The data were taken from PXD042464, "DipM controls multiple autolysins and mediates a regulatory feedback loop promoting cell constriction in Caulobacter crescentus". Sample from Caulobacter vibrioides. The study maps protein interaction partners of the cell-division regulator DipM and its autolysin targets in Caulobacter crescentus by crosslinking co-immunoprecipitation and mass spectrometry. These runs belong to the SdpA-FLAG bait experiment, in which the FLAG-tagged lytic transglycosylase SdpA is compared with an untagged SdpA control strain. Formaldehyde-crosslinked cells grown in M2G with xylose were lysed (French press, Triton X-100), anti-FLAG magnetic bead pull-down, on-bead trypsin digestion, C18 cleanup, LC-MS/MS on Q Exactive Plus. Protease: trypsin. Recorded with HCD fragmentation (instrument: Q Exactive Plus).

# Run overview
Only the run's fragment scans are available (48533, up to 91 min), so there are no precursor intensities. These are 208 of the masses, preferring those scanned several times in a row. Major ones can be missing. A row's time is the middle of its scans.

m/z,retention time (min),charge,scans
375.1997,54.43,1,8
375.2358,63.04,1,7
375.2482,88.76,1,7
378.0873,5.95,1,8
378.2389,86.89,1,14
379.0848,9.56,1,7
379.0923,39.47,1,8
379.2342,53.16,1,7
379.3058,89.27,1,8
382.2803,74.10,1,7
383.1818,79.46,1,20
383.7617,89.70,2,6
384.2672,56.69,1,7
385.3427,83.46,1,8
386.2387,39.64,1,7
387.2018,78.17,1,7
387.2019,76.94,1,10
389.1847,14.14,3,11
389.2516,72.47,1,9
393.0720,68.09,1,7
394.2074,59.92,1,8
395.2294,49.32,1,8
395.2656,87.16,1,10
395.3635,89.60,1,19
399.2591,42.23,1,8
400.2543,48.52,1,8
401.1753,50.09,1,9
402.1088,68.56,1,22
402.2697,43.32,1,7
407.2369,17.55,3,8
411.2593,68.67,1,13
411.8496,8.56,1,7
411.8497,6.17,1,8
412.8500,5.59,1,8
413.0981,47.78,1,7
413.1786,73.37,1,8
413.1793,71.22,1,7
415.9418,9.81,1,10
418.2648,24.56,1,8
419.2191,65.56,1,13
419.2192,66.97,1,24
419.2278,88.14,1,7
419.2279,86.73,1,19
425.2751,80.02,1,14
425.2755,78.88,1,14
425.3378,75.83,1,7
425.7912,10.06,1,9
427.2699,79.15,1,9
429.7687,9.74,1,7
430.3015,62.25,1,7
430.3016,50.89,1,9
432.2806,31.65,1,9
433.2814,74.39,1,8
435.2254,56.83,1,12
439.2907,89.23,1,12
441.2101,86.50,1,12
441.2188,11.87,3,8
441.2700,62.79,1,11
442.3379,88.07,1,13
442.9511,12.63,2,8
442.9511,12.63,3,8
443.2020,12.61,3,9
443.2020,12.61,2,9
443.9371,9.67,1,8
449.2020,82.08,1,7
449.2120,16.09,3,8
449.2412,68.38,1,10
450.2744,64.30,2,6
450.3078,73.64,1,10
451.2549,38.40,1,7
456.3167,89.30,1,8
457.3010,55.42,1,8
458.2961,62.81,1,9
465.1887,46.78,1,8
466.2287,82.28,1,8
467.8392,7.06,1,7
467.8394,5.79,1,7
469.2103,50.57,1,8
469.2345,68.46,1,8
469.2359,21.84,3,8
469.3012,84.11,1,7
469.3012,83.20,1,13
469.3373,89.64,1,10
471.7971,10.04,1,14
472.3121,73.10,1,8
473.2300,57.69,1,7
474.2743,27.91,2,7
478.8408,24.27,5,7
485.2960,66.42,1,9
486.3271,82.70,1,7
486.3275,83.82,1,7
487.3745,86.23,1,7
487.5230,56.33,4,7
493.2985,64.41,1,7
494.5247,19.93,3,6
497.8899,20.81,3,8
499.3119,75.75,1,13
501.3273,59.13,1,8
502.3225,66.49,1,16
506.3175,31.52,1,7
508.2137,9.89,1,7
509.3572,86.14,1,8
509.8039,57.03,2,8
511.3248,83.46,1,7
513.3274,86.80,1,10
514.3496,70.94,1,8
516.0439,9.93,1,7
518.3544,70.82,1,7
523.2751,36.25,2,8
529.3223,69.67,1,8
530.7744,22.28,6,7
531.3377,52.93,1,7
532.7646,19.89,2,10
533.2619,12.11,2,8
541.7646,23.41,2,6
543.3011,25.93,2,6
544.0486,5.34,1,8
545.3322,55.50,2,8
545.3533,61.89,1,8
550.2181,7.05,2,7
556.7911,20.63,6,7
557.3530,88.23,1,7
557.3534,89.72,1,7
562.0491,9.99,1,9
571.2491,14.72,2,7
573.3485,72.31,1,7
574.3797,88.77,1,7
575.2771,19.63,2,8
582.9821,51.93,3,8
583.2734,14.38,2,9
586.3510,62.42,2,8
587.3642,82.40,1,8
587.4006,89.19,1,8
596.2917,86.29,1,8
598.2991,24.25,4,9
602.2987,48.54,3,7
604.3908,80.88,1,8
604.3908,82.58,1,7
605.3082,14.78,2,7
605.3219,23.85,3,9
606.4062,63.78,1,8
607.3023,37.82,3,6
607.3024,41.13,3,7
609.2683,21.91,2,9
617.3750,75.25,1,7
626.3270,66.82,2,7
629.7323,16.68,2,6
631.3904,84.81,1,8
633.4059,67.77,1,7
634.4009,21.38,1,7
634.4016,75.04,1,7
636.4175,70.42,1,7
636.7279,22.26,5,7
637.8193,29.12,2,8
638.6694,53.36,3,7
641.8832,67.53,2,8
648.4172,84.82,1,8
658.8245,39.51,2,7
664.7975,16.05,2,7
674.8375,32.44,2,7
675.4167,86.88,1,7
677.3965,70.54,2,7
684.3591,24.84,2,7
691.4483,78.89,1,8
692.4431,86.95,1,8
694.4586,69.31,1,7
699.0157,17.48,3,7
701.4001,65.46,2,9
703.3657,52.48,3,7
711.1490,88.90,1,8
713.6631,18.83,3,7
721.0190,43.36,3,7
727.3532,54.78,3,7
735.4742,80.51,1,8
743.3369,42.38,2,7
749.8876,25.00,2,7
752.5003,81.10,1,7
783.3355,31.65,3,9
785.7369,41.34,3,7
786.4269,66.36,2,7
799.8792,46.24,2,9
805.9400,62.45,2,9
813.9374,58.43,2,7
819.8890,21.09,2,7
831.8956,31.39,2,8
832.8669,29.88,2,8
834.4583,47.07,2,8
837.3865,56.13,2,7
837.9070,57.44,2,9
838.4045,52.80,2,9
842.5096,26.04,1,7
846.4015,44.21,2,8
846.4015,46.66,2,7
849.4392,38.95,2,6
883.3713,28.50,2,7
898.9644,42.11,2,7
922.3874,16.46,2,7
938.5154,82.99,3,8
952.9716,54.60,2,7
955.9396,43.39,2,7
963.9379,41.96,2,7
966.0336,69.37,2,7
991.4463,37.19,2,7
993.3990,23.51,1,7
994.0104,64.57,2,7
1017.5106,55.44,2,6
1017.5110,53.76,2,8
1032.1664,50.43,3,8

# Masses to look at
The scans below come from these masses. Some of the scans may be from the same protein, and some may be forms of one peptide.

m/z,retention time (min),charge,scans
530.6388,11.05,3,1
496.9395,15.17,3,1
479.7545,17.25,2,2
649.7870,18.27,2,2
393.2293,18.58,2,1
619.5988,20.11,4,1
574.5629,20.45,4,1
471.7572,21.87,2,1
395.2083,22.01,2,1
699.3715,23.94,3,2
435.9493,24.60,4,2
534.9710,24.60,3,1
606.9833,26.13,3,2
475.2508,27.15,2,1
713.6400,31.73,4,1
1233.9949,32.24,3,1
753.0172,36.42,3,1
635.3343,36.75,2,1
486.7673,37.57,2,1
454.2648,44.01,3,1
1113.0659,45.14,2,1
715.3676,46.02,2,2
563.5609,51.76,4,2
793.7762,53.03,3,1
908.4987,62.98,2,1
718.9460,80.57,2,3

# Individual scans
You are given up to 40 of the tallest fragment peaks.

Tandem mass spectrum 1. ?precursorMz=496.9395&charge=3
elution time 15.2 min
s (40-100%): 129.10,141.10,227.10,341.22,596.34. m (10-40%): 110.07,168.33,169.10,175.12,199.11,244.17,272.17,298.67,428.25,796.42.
Assignments:
  244.17 y2
  341.22 y3
  428.25 y4
  596.34 y6
  298.67 y6++
  796.42 y8
  169.10 b2
  129.10 y1-H2O
  141.10 a2
  199.11 internal PE-CO
  227.10 internal PE
Best hit: APEPVKAAEPASPPK
Assignment confidence: 90%

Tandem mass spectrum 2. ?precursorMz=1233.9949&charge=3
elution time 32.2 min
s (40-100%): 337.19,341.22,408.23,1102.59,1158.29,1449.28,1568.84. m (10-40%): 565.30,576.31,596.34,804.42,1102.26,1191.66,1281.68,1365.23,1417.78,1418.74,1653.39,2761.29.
Assignments:
  341.22 y3
  596.34 y6
  1191.66 y12
  1417.78 y14
  565.30 b6
  804.42 b9
  337.19 internal PAPA
  408.23 internal PAPAA
Best hit: VEPAPAPAAPAPAPAPAKAPEPAAAAPEPVKAAEPASPPK
Assignment confidence: 60%

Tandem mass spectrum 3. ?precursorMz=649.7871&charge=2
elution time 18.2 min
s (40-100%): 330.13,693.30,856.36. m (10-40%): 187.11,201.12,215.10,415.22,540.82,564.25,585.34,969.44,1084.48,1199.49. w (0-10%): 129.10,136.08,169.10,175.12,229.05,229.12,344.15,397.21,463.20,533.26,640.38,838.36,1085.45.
Assignments:
  175.12 y1
  463.20 y3
  564.25 y4
  693.30 y5
  856.36 y6
  969.44 y7
  1084.48 y8
  1199.49 y9
  215.10 b2
  330.13 b3
  838.36 y6-H2O
  187.11 a2
  201.12 internal DI-CO
  229.12 internal DI
  344.15 internal DDI
  136.08 immonium Y
Best hit: VDDIYETC[Carbamidomethyl]QR
Assignment confidence: 99%

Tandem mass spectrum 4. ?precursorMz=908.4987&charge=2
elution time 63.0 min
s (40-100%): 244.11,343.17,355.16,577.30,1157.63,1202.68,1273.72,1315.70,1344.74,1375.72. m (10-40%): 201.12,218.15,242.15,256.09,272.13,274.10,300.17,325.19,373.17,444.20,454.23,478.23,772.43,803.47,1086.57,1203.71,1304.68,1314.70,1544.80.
Assignments:
  478.23 y4
  577.30 y5
  803.47 y7
  1202.68 y11
  1273.72 y12
  1344.74 y13
  272.13 b3
  373.17 b4
  355.16 b4-H2O
  454.23 b5-H2O
  201.12 internal TV
  242.15 internal VAA
  256.09 internal GDT-H2O
  274.10 internal GDT
Best hit: VGDTVAAGQTLLIVEAMK
Assignment confidence: 90%

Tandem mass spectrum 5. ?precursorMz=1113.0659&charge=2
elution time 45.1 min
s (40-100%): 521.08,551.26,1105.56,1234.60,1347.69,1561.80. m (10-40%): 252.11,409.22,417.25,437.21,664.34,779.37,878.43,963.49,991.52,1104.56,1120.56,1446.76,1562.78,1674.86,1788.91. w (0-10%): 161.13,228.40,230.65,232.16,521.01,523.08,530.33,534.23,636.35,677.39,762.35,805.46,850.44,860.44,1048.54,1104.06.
Assignments: none made
Best hit: not identified

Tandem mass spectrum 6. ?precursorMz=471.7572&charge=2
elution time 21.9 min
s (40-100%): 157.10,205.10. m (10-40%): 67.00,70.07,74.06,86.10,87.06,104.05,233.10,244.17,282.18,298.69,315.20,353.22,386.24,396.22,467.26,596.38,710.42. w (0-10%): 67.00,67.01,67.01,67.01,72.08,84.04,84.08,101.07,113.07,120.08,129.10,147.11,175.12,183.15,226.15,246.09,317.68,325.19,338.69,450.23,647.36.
Assignments:
  147.11 y1
  244.17 y2
  315.20 y3
  386.24 y4
  596.38 y6
  298.69 y6++
  710.42 y7
  233.10 b2
  129.10 y1-H2O
  226.15 y2-H2O
  74.06 a1
  205.10 a2
  246.09 internal MN
  282.18 internal PIA
  325.19 internal NPI
  353.22 internal PIAA
  396.22 internal NPIA
  70.07 immonium P
  84.08 immonium K-NH3
  86.10 immonium L/I
  87.06 immonium N
  104.05 immonium M
Best hit: TMNPIAAPK
Assignment confidence: 99%

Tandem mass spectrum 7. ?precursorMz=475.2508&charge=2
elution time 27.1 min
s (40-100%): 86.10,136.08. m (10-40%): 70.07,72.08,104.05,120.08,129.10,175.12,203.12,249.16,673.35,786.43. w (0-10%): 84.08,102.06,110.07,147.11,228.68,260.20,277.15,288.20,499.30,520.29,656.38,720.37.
Assignments:
  175.12 y1
  288.20 y2
  673.35 y5
  786.43 y6
  277.15 b2
  249.16 a2
  86.10 immonium L/I
  104.05 immonium M
  110.07 immonium H
  136.08 immonium Y
Best hit: YLHTM[Oxidation]IR
Assignment confidence: 90%

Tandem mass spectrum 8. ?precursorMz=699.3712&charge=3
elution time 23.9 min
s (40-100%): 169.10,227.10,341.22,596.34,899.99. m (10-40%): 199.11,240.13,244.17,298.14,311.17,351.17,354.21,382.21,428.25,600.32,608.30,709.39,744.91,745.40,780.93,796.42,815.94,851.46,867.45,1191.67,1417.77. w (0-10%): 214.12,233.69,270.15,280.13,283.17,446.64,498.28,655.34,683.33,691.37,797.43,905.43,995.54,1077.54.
Compared with scan 1, this peptide measures about 607.30 Da heavier. The peaks in common include scan 1's b2, y2, y3, y4, y6 and y8.
Assignments:
  244.17 y2
  341.22 y3
  428.25 y4
  596.34 y6
  796.42 y8
  867.45 y9
  995.54 y10
  498.28 y10++
  1191.67 y12
  1417.77 y14
  709.39 y14++
  744.91 y15++
  815.94 y17++
  851.46 y18++
  899.99 y19++
  169.10 b2
  298.14 b3
  608.30 b7
  905.43 b10
  280.13 b3-H2O
  270.15 a3
  199.11 internal PE-CO
  214.12 internal AAA
  227.10 internal PE
  240.13 internal PAA
  311.17 internal PAAA
  382.21 internal PAAAA
Best hit: APEPAAAAPEPVKAAEPASPPK
Assignment confidence: 99%

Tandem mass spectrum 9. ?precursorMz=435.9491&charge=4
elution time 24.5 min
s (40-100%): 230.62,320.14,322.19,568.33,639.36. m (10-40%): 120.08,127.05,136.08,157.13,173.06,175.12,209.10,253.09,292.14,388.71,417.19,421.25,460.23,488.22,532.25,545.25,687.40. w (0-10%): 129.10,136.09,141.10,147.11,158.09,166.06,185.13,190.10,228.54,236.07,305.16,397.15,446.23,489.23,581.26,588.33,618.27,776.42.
Assignments:
  175.12 y1
  322.19 y2
  421.25 y3
  568.33 y4
  639.36 y5
  776.42 y6
  388.71 y6++
  446.23 y7++
  532.25 y9++
  618.27 y11++
  158.09 y1-NH3
  305.16 y2-NH3
  320.14 b3-H2O
  417.19 b4-H2O
  488.22 b5-H2O
  545.25 b6-H2O
  173.06 internal GD
  209.10 internal AH
  253.09 internal DH
  120.08 immonium F
Best hit: EAHPAGDGDDHAFVFR
Assignment confidence: 99%

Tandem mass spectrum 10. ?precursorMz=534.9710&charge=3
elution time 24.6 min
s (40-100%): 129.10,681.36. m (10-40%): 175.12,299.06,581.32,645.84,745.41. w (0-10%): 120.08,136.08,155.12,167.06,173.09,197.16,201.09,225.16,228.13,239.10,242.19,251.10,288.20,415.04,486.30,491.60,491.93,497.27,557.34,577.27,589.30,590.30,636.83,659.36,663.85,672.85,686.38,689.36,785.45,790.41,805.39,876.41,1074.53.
Assignments:
  175.12 y1
  288.20 y2
  486.30 y4
  557.34 y5
  686.38 y6
  785.45 y7
  581.32 y10++
  645.84 y11++
  681.36 y12++
  745.41 y13++
  497.27 y13+++
  242.19 b2
  636.83 y11-H2O++
  672.85 y12-NH3++
  225.16 b2-NH3
  173.09 internal AE-CO
  201.09 internal AE
  136.08 immonium Y
Best hit: LKAEGYRVEAPTIR
Assignment confidence: 99%

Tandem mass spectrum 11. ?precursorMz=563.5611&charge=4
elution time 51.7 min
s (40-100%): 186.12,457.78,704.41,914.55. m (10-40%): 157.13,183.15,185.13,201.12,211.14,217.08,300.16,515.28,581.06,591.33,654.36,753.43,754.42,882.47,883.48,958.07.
Assignments:
  654.36 y6
  753.43 y7
  882.47 y8
  185.13 b2
  300.16 b3
  157.13 a2
Best hit: LADILKDTGLSEIEVEHAGLK
Assignment confidence: 90%

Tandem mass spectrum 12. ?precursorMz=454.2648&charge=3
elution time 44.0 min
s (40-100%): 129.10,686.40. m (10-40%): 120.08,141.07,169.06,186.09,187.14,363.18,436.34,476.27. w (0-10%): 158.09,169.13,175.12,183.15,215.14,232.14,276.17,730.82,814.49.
Assignments:
  175.12 y1
  232.14 y2
  363.18 y3
  476.27 y4
  686.40 y6
  814.49 y7
  186.09 b2
  169.06 b2-NH3
  158.09 a2
  187.14 internal TL-CO
  215.14 internal TL
  276.17 internal FK
  120.08 immonium F
Best hit: ANTLFKPIIMGR
Assignment confidence: 99%

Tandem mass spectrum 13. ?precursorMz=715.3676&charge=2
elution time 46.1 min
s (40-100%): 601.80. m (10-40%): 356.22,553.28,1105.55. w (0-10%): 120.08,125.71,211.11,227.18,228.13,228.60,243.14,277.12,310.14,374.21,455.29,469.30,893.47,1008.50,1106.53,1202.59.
Assignments:
  374.21 y4
  893.47 y8
  1008.50 y9
  1105.55 y10
  553.28 y10++
  1202.59 y11
  601.80 y11++
  228.13 b2
  211.11 b2-NH3
  310.14 internal PPD
  120.08 immonium F
Best hit: LNPPDMQFIGAAR
Assignment confidence: 90%

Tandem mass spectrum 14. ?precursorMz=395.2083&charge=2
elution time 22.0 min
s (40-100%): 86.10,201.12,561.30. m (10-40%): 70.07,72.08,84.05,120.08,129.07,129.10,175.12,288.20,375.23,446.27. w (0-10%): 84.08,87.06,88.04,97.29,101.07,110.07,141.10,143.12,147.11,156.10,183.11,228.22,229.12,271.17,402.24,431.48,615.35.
Assignments:
  175.12 y1
  288.20 y2
  375.23 y3
  446.27 y4
  561.30 y5
  229.12 b2
  271.17 y2-NH3
  88.04 a1
  201.12 a2
  86.10 immonium L/I
Best hit: DLDASLR
Assignment confidence: 99%

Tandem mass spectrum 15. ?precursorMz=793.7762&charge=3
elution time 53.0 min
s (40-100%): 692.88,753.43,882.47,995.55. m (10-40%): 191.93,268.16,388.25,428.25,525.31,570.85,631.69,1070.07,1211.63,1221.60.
Relative to scan 11, this peptide measures about 128.09 Da heavier. Shared peaks include that scan's y7 and y8. Shifted by that mass: scan 11's b3 to 428.25 (b4 here).
Assignments:
  388.25 y4
  525.31 y5
  753.43 y7
  882.47 y8
  995.55 y9
  1211.63 y11
  428.25 b4
  692.88 b13++
Best hit: KLADILKDTGLSEIEVEHAGLK
Assignment confidence: 90%

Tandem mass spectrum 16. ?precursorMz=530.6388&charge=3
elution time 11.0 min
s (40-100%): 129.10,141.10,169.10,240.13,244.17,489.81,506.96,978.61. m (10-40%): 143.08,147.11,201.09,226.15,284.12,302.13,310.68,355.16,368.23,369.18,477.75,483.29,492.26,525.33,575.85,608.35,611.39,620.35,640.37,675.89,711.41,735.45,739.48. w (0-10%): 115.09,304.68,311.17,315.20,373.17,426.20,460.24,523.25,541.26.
Assignments:
  147.11 y1
  244.17 y2
  315.20 y3
  483.29 y5
  611.39 y6
  739.48 y7
  978.61 y10
  489.81 y10++
  525.33 y11++
  575.85 y12++
  640.37 y13++
  675.89 y14++
  711.41 y15++
  506.96 y16+++
  169.10 b2
  240.13 b3
  311.17 b4
  541.26 b6
  129.10 y1-H2O
  226.15 y2-H2O
  368.23 y4-H2O
  523.25 b6-H2O
  141.10 a2
  115.09 internal AA-CO
  143.08 internal AA
  201.09 internal AE
  284.12 internal AET-H2O
  302.13 internal AET
  369.18 internal PAAE
  373.17 internal AAET
Best hit: APAAETAPAAKKPAAPK
Assignment confidence: 99%

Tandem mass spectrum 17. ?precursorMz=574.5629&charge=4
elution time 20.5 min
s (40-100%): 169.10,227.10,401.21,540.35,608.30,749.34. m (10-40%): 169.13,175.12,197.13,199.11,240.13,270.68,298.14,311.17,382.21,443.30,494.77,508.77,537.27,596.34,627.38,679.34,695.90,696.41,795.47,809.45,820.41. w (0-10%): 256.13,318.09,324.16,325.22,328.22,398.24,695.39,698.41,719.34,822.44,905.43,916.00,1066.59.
Relative to scan 8, this peptide measures about 199.13 Da heavier. Shared peaks include scan 8's b2, b3, b7 and b10. Moved by the same mass: scan 8's y2 to 443.30 (y4 here), y3 to 540.35 (y5 here), y4 to 627.38 (y6 here), y6 to 795.47 (y8 here), y9 to 1066.59 (y11 here).
Assignments:
  443.30 y4
  540.35 y5
  270.68 y5++
  627.38 y6
  698.41 y7
  795.47 y8
  398.24 y8++
  1066.59 y11
  695.90 y14++
  169.10 b2
  298.14 b3
  537.27 b6
  608.30 b7
  679.34 b8
  905.43 b10
  169.13 internal PV-CO
  197.13 internal PV
  199.11 internal PE-CO
  227.10 internal PE
  240.13 internal PAA
  256.13 internal PAS
  311.17 internal PAAA
  324.16 internal PEP
  325.22 internal PVK
  382.21 internal PAAAA
  596.34 internal PVKAAE
  696.41 y14++ 13C
Best hit: APEPAAAAPEPVKAAEPASPPKAK
Assignment confidence: 99%

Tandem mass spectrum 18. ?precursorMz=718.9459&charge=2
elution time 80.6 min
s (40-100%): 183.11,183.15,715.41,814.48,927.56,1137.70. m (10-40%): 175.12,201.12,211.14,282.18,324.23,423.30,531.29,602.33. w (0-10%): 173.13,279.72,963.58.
Assignments:
  175.12 y1
  531.29 y5
  602.33 y6
  715.41 y7
  814.48 y8
  927.56 y9
  1137.70 y11
  201.12 b2
  183.11 b2-H2O
  282.18 b3-H2O
  173.13 a2
  183.15 internal PI-CO
  211.14 internal PI
  324.23 internal PIL
  423.30 internal VPIL
Best hit: VTVPILVLAGALDR
Assignment confidence: 99%

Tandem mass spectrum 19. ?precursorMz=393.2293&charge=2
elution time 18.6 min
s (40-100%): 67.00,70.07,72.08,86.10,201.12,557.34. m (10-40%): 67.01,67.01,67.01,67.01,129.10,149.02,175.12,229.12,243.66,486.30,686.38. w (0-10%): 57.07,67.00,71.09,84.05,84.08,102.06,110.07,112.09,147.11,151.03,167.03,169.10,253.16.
Compared with scan 10, the neutral mass is about 817.45 Da lighter. Shared peaks include that scan's y1, y4, y5 and y6.
Assignments:
  175.12 y1
  486.30 y4
  243.66 y4++
  557.34 y5
  686.38 y6
  229.12 b2
  201.12 a2
  169.10 internal AP
  70.07 immonium P
  72.08 immonium V
  84.05 immonium E-H2O
  86.10 immonium L/I
  102.06 immonium E
  112.09 immonium R-NH3
Best hit: VEAPTIR
Assignment confidence: 95%

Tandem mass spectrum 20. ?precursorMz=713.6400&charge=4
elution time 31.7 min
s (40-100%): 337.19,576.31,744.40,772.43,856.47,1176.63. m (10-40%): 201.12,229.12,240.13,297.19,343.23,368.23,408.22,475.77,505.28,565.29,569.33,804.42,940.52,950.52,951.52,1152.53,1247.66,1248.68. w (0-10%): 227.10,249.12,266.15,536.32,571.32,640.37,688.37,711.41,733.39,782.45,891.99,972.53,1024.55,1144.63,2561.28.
Assignments:
  343.23 y3
  569.33 y5
  640.37 y6
  711.41 y7
  782.45 y8
  950.52 y10
  475.77 y10++
  1176.63 y12
  1247.66 y13
  772.43 y16++
  856.47 y18++
  571.32 y18+++
  891.99 y19++
  940.52 y20++
  1024.55 y22++
  229.12 b2
  565.29 b6
  733.39 b8
  804.42 b9
  972.53 b11
  951.52 b21++
  201.12 a2
  227.10 internal EP
  240.13 internal APA
  266.15 internal PAP
  297.19 internal PAK
  337.19 internal PAPA
  368.23 internal APAK
  408.22 internal PAPAA
  505.28 internal PAPAPA
  536.32 internal PAPAKA
Best hit: VEPAPAPAAPAPAPAPAKAPEPAAAAPEPVK
Assignment confidence: 99%

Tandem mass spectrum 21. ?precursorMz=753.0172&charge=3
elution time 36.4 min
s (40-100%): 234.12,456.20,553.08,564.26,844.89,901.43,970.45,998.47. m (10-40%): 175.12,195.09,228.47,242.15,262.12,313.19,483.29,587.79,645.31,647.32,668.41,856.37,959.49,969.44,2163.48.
Against scan 3, the neutral mass is about 958.47 Da heavier. Shared peaks include that scan's y1, y4, y6 and y7.
Assignments:
  175.12 y1
  564.26 y4
  856.37 y6
  969.44 y7
  844.89 y13++
  901.43 y14++
  998.47 y16++
  262.12 b2
  456.20 b4
  959.49 b8
  234.12 a2
  195.09 internal GH
Best hit: NFGHLAYRVDDIYETC[Carbamidomethyl]QR
Assignment confidence: 90%

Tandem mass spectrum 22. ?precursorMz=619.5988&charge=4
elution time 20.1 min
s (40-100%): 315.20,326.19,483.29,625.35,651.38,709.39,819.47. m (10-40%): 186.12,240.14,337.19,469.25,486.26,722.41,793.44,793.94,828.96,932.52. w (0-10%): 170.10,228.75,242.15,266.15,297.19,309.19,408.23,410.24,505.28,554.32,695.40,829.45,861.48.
Assignments:
  315.20 y3
  483.29 y5
  242.15 y5++
  554.32 y6
  651.38 y7
  326.19 y7++
  722.41 y8
  819.47 y9
  410.24 y9++
  186.12 b2
  486.26 b5
  625.35 b13++
  709.39 b15++
  793.44 b17++
  828.96 b18++
  297.19 y3-H2O
  469.25 b5-NH3
  240.14 internal APA
  266.15 internal PAP
  337.19 internal PAPA
  505.28 internal PAPAPA
  793.94 b17++ 13C
Best hit: GKTQAPAAKVEPAPAPAAPAPAPAPAK
Assignment confidence: 90%

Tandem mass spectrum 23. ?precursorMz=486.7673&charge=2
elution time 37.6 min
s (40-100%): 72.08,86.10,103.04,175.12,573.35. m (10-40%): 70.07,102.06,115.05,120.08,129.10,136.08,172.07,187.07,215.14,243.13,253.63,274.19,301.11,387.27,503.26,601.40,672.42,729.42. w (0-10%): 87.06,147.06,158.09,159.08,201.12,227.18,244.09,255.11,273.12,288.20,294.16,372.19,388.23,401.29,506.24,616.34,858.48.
Assignments:
  175.12 y1
  274.19 y2
  387.27 y3
  573.35 y4
  672.42 y5
  858.48 y7
  115.05 b2
  172.07 b3
  301.11 b4
  158.09 y1-NH3
  87.06 a2
  273.12 a4
  159.08 internal GE-CO
  187.07 internal GE
  244.09 internal GGE
  72.08 immonium V
  86.10 immonium L/I
  102.06 immonium E
Best hit: GGGEVWLVR
Assignment confidence: 99%

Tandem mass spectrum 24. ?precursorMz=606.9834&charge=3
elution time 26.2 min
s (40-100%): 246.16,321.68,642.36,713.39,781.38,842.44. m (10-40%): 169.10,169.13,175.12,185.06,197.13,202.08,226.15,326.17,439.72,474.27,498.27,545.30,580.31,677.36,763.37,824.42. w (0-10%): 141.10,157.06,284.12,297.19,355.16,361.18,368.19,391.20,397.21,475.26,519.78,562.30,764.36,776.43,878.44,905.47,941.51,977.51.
Assignments:
  175.12 y1
  246.16 y2
  361.18 y3
  474.27 y4
  545.30 y5
  642.36 y6
  321.68 y6++
  713.39 y7
  842.44 y8
  941.51 y9
  519.78 y10++
  202.08 b2
  498.27 b5
  781.38 b8
  391.20 b8++
  878.44 b9
  439.72 b9++
  977.51 b10
  824.42 y8-H2O
  185.06 b2-NH3
  763.37 b8-H2O
  764.36 b8-NH3
  141.10 internal AP-CO
  169.10 internal AP
  169.13 internal PV-CO
  197.13 internal PV
  226.15 internal PK
  284.12 internal PAD
  297.19 internal PKA
  326.17 internal PVE
  355.16 internal APAD
  397.21 internal PVEA
  580.31 internal PKAPAD
Best hit: SNPKAPADPVEAPAIDAR
Assignment confidence: 99%

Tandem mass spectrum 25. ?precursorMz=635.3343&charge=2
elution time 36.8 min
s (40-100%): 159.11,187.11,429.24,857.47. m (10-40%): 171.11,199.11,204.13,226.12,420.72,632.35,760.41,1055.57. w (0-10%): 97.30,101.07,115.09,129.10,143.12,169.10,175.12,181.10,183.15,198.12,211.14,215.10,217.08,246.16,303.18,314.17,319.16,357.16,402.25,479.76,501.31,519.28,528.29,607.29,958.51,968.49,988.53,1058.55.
Assignments:
  175.12 y1
  303.18 y3
  402.25 y4
  501.31 y5
  632.35 y6
  760.41 y7
  857.47 y8
  429.24 y8++
  958.51 y9
  479.76 y9++
  1055.57 y10
  528.29 y10++
  215.10 b2
  420.72 y8-NH3++
  519.28 y10-H2O++
  187.11 a2
  143.12 internal VA-CO
  171.11 internal VA
  181.10 internal PT-H2O
  198.12 internal PQ-CO
  199.11 internal PT
  226.12 internal PQ
  357.16 internal PQM
  101.07 immonium Q
Best hit: DVPTPQMVVAGR
Assignment confidence: 99%

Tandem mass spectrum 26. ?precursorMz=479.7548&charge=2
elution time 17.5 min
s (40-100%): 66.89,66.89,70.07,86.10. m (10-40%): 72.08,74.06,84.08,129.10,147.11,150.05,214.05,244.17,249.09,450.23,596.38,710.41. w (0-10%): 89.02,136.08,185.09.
Compared with scan 6, this peptide measures about 16.00 Da heavier. The peaks in common include scan 6's y1, y2, y6 and y7. Shifted by that mass: scan 6's b2 to 249.09.
Assignments:
  147.11 y1
  244.17 y2
  596.38 y6
  710.41 y7
  249.09 b2
  129.10 y1-H2O
  185.09 b2-CH4SO
  74.06 a1
  70.07 immonium P
  84.08 immonium K-NH3
  86.10 immonium L/I
Best hit: TM[Oxidation]NPIAAPK
Assignment confidence: 99%

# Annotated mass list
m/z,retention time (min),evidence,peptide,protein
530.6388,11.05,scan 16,APAAETAPAAKKPAAPK,fzeB
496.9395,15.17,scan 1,APEPVKAAEPASPPK,fzeB
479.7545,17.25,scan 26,TM[Oxidation]NPIAAPK,Biotin carboxyl carrier protein of acetyl-CoA carboxylase (A0A0H3C9I8)
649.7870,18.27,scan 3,VDDIYETC[Carbamidomethyl]QR,Lactoylglutathione lyase (A0A0H3C7Y0)
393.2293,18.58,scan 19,VEAPTIR,fzeB
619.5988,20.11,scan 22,GKTQAPAAKVEPAPAPAAPAPAPAPAK,fzeB
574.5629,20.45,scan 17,APEPAAAAPEPVKAAEPASPPKAK,fzeB
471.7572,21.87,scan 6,TMNPIAAPK,Biotin carboxyl carrier protein of acetyl-CoA carboxylase (A0A0H3C9I8)
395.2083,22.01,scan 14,DLDASLR,Lactoylglutathione lyase (A0A0H3C7Y0)
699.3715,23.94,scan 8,APEPAAAAPEPVKAAEPASPPK,fzeB
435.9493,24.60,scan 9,EAHPAGDGDDHAFVFR,Dihydrofolate reductase (A0A0H3C9U0)
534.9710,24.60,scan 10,LKAEGYRVEAPTIR,fzeB
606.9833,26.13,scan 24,SNPKAPADPVEAPAIDAR,Biotin carboxyl carrier protein of acetyl-CoA carboxylase (A0A0H3C9I8)
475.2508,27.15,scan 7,YLHTM[Oxidation]IR,Lactoylglutathione lyase (A0A0H3C7Y0)
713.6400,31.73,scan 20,VEPAPAPAAPAPAPAPAKAPEPAAAAPEPVK,fzeB
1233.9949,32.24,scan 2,VEPAPAPAAPAPAPAPAKAPEPAAAAPEPVKAAEPASPPK (uncertain),"fzeB, if the peptide is right"
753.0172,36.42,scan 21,NFGHLAYRVDDIYETC[Carbamidomethyl]QR,Lactoylglutathione lyase (A0A0H3C7Y0)
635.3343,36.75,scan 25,DVPTPQMVVAGR,Conserved hypothetical secreted protein (A0A0H3CD68)
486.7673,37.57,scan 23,GGGEVWLVR,Conserved hypothetical secreted protein (A0A0H3CD68)
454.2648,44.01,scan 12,ANTLFKPIIMGR,Dihydrofolate reductase (A0A0H3C9U0)
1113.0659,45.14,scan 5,unknown,-
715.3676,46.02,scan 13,LNPPDMQFIGAAR,Conserved hypothetical secreted protein (A0A0H3CD68)
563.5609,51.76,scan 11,LADILKDTGLSEIEVEHAGLK,Biotin carboxyl carrier protein of acetyl-CoA carboxylase (A0A0H3C9I8)
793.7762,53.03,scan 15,KLADILKDTGLSEIEVEHAGLK,Biotin carboxyl carrier protein of acetyl-CoA carboxylase (A0A0H3C9I8)
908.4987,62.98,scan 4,VGDTVAAGQTLLIVEAMK,Biotin carboxyl carrier protein of acetyl-CoA carboxylase (A0A0H3C9I8)
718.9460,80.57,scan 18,VTVPILVLAGALDR,fzeB

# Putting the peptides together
- Scans 1, 8, 10, 16, 17, 18, 19, 20 and 22: 9 peptides of Esterase lipase family protein FzeB (fzeB, A0A0H3CDE1). These scans cover residues 25-38, 195-208, 256-306 and 379-395 of its 438 residues. Scan 2 may belong here too.
- Scans 3, 7, 14 and 21: 4 peptides of Lactoylglutathione lyase (CCNA_01375, A0A0H3C7Y0). These scans cover residues 3-9, 12-18 and 77-94 of its 145 residues.
- Scans 4, 6, 11, 15, 24 and 26: 5 peptides of Biotin carboxyl carrier protein of acetyl-CoA carboxylase (CCNA_01960, A0A0H3C9I8). These scans cover residues 2-19, 23-44 and 119-145 of its 170 residues.
- Scans 9 and 12: 2 peptides of Dihydrofolate reductase (CCNA_02210, A0A0H3C9U0). These scans cover residues 37-48 and 151-166 of its 171 residues.
- Scans 13, 23 and 25: 3 peptides of Conserved hypothetical secreted protein (CCNA_03780, A0A0H3CD68). These scans cover residues 101-112, 135-147 and 158-166 of its 244 residues.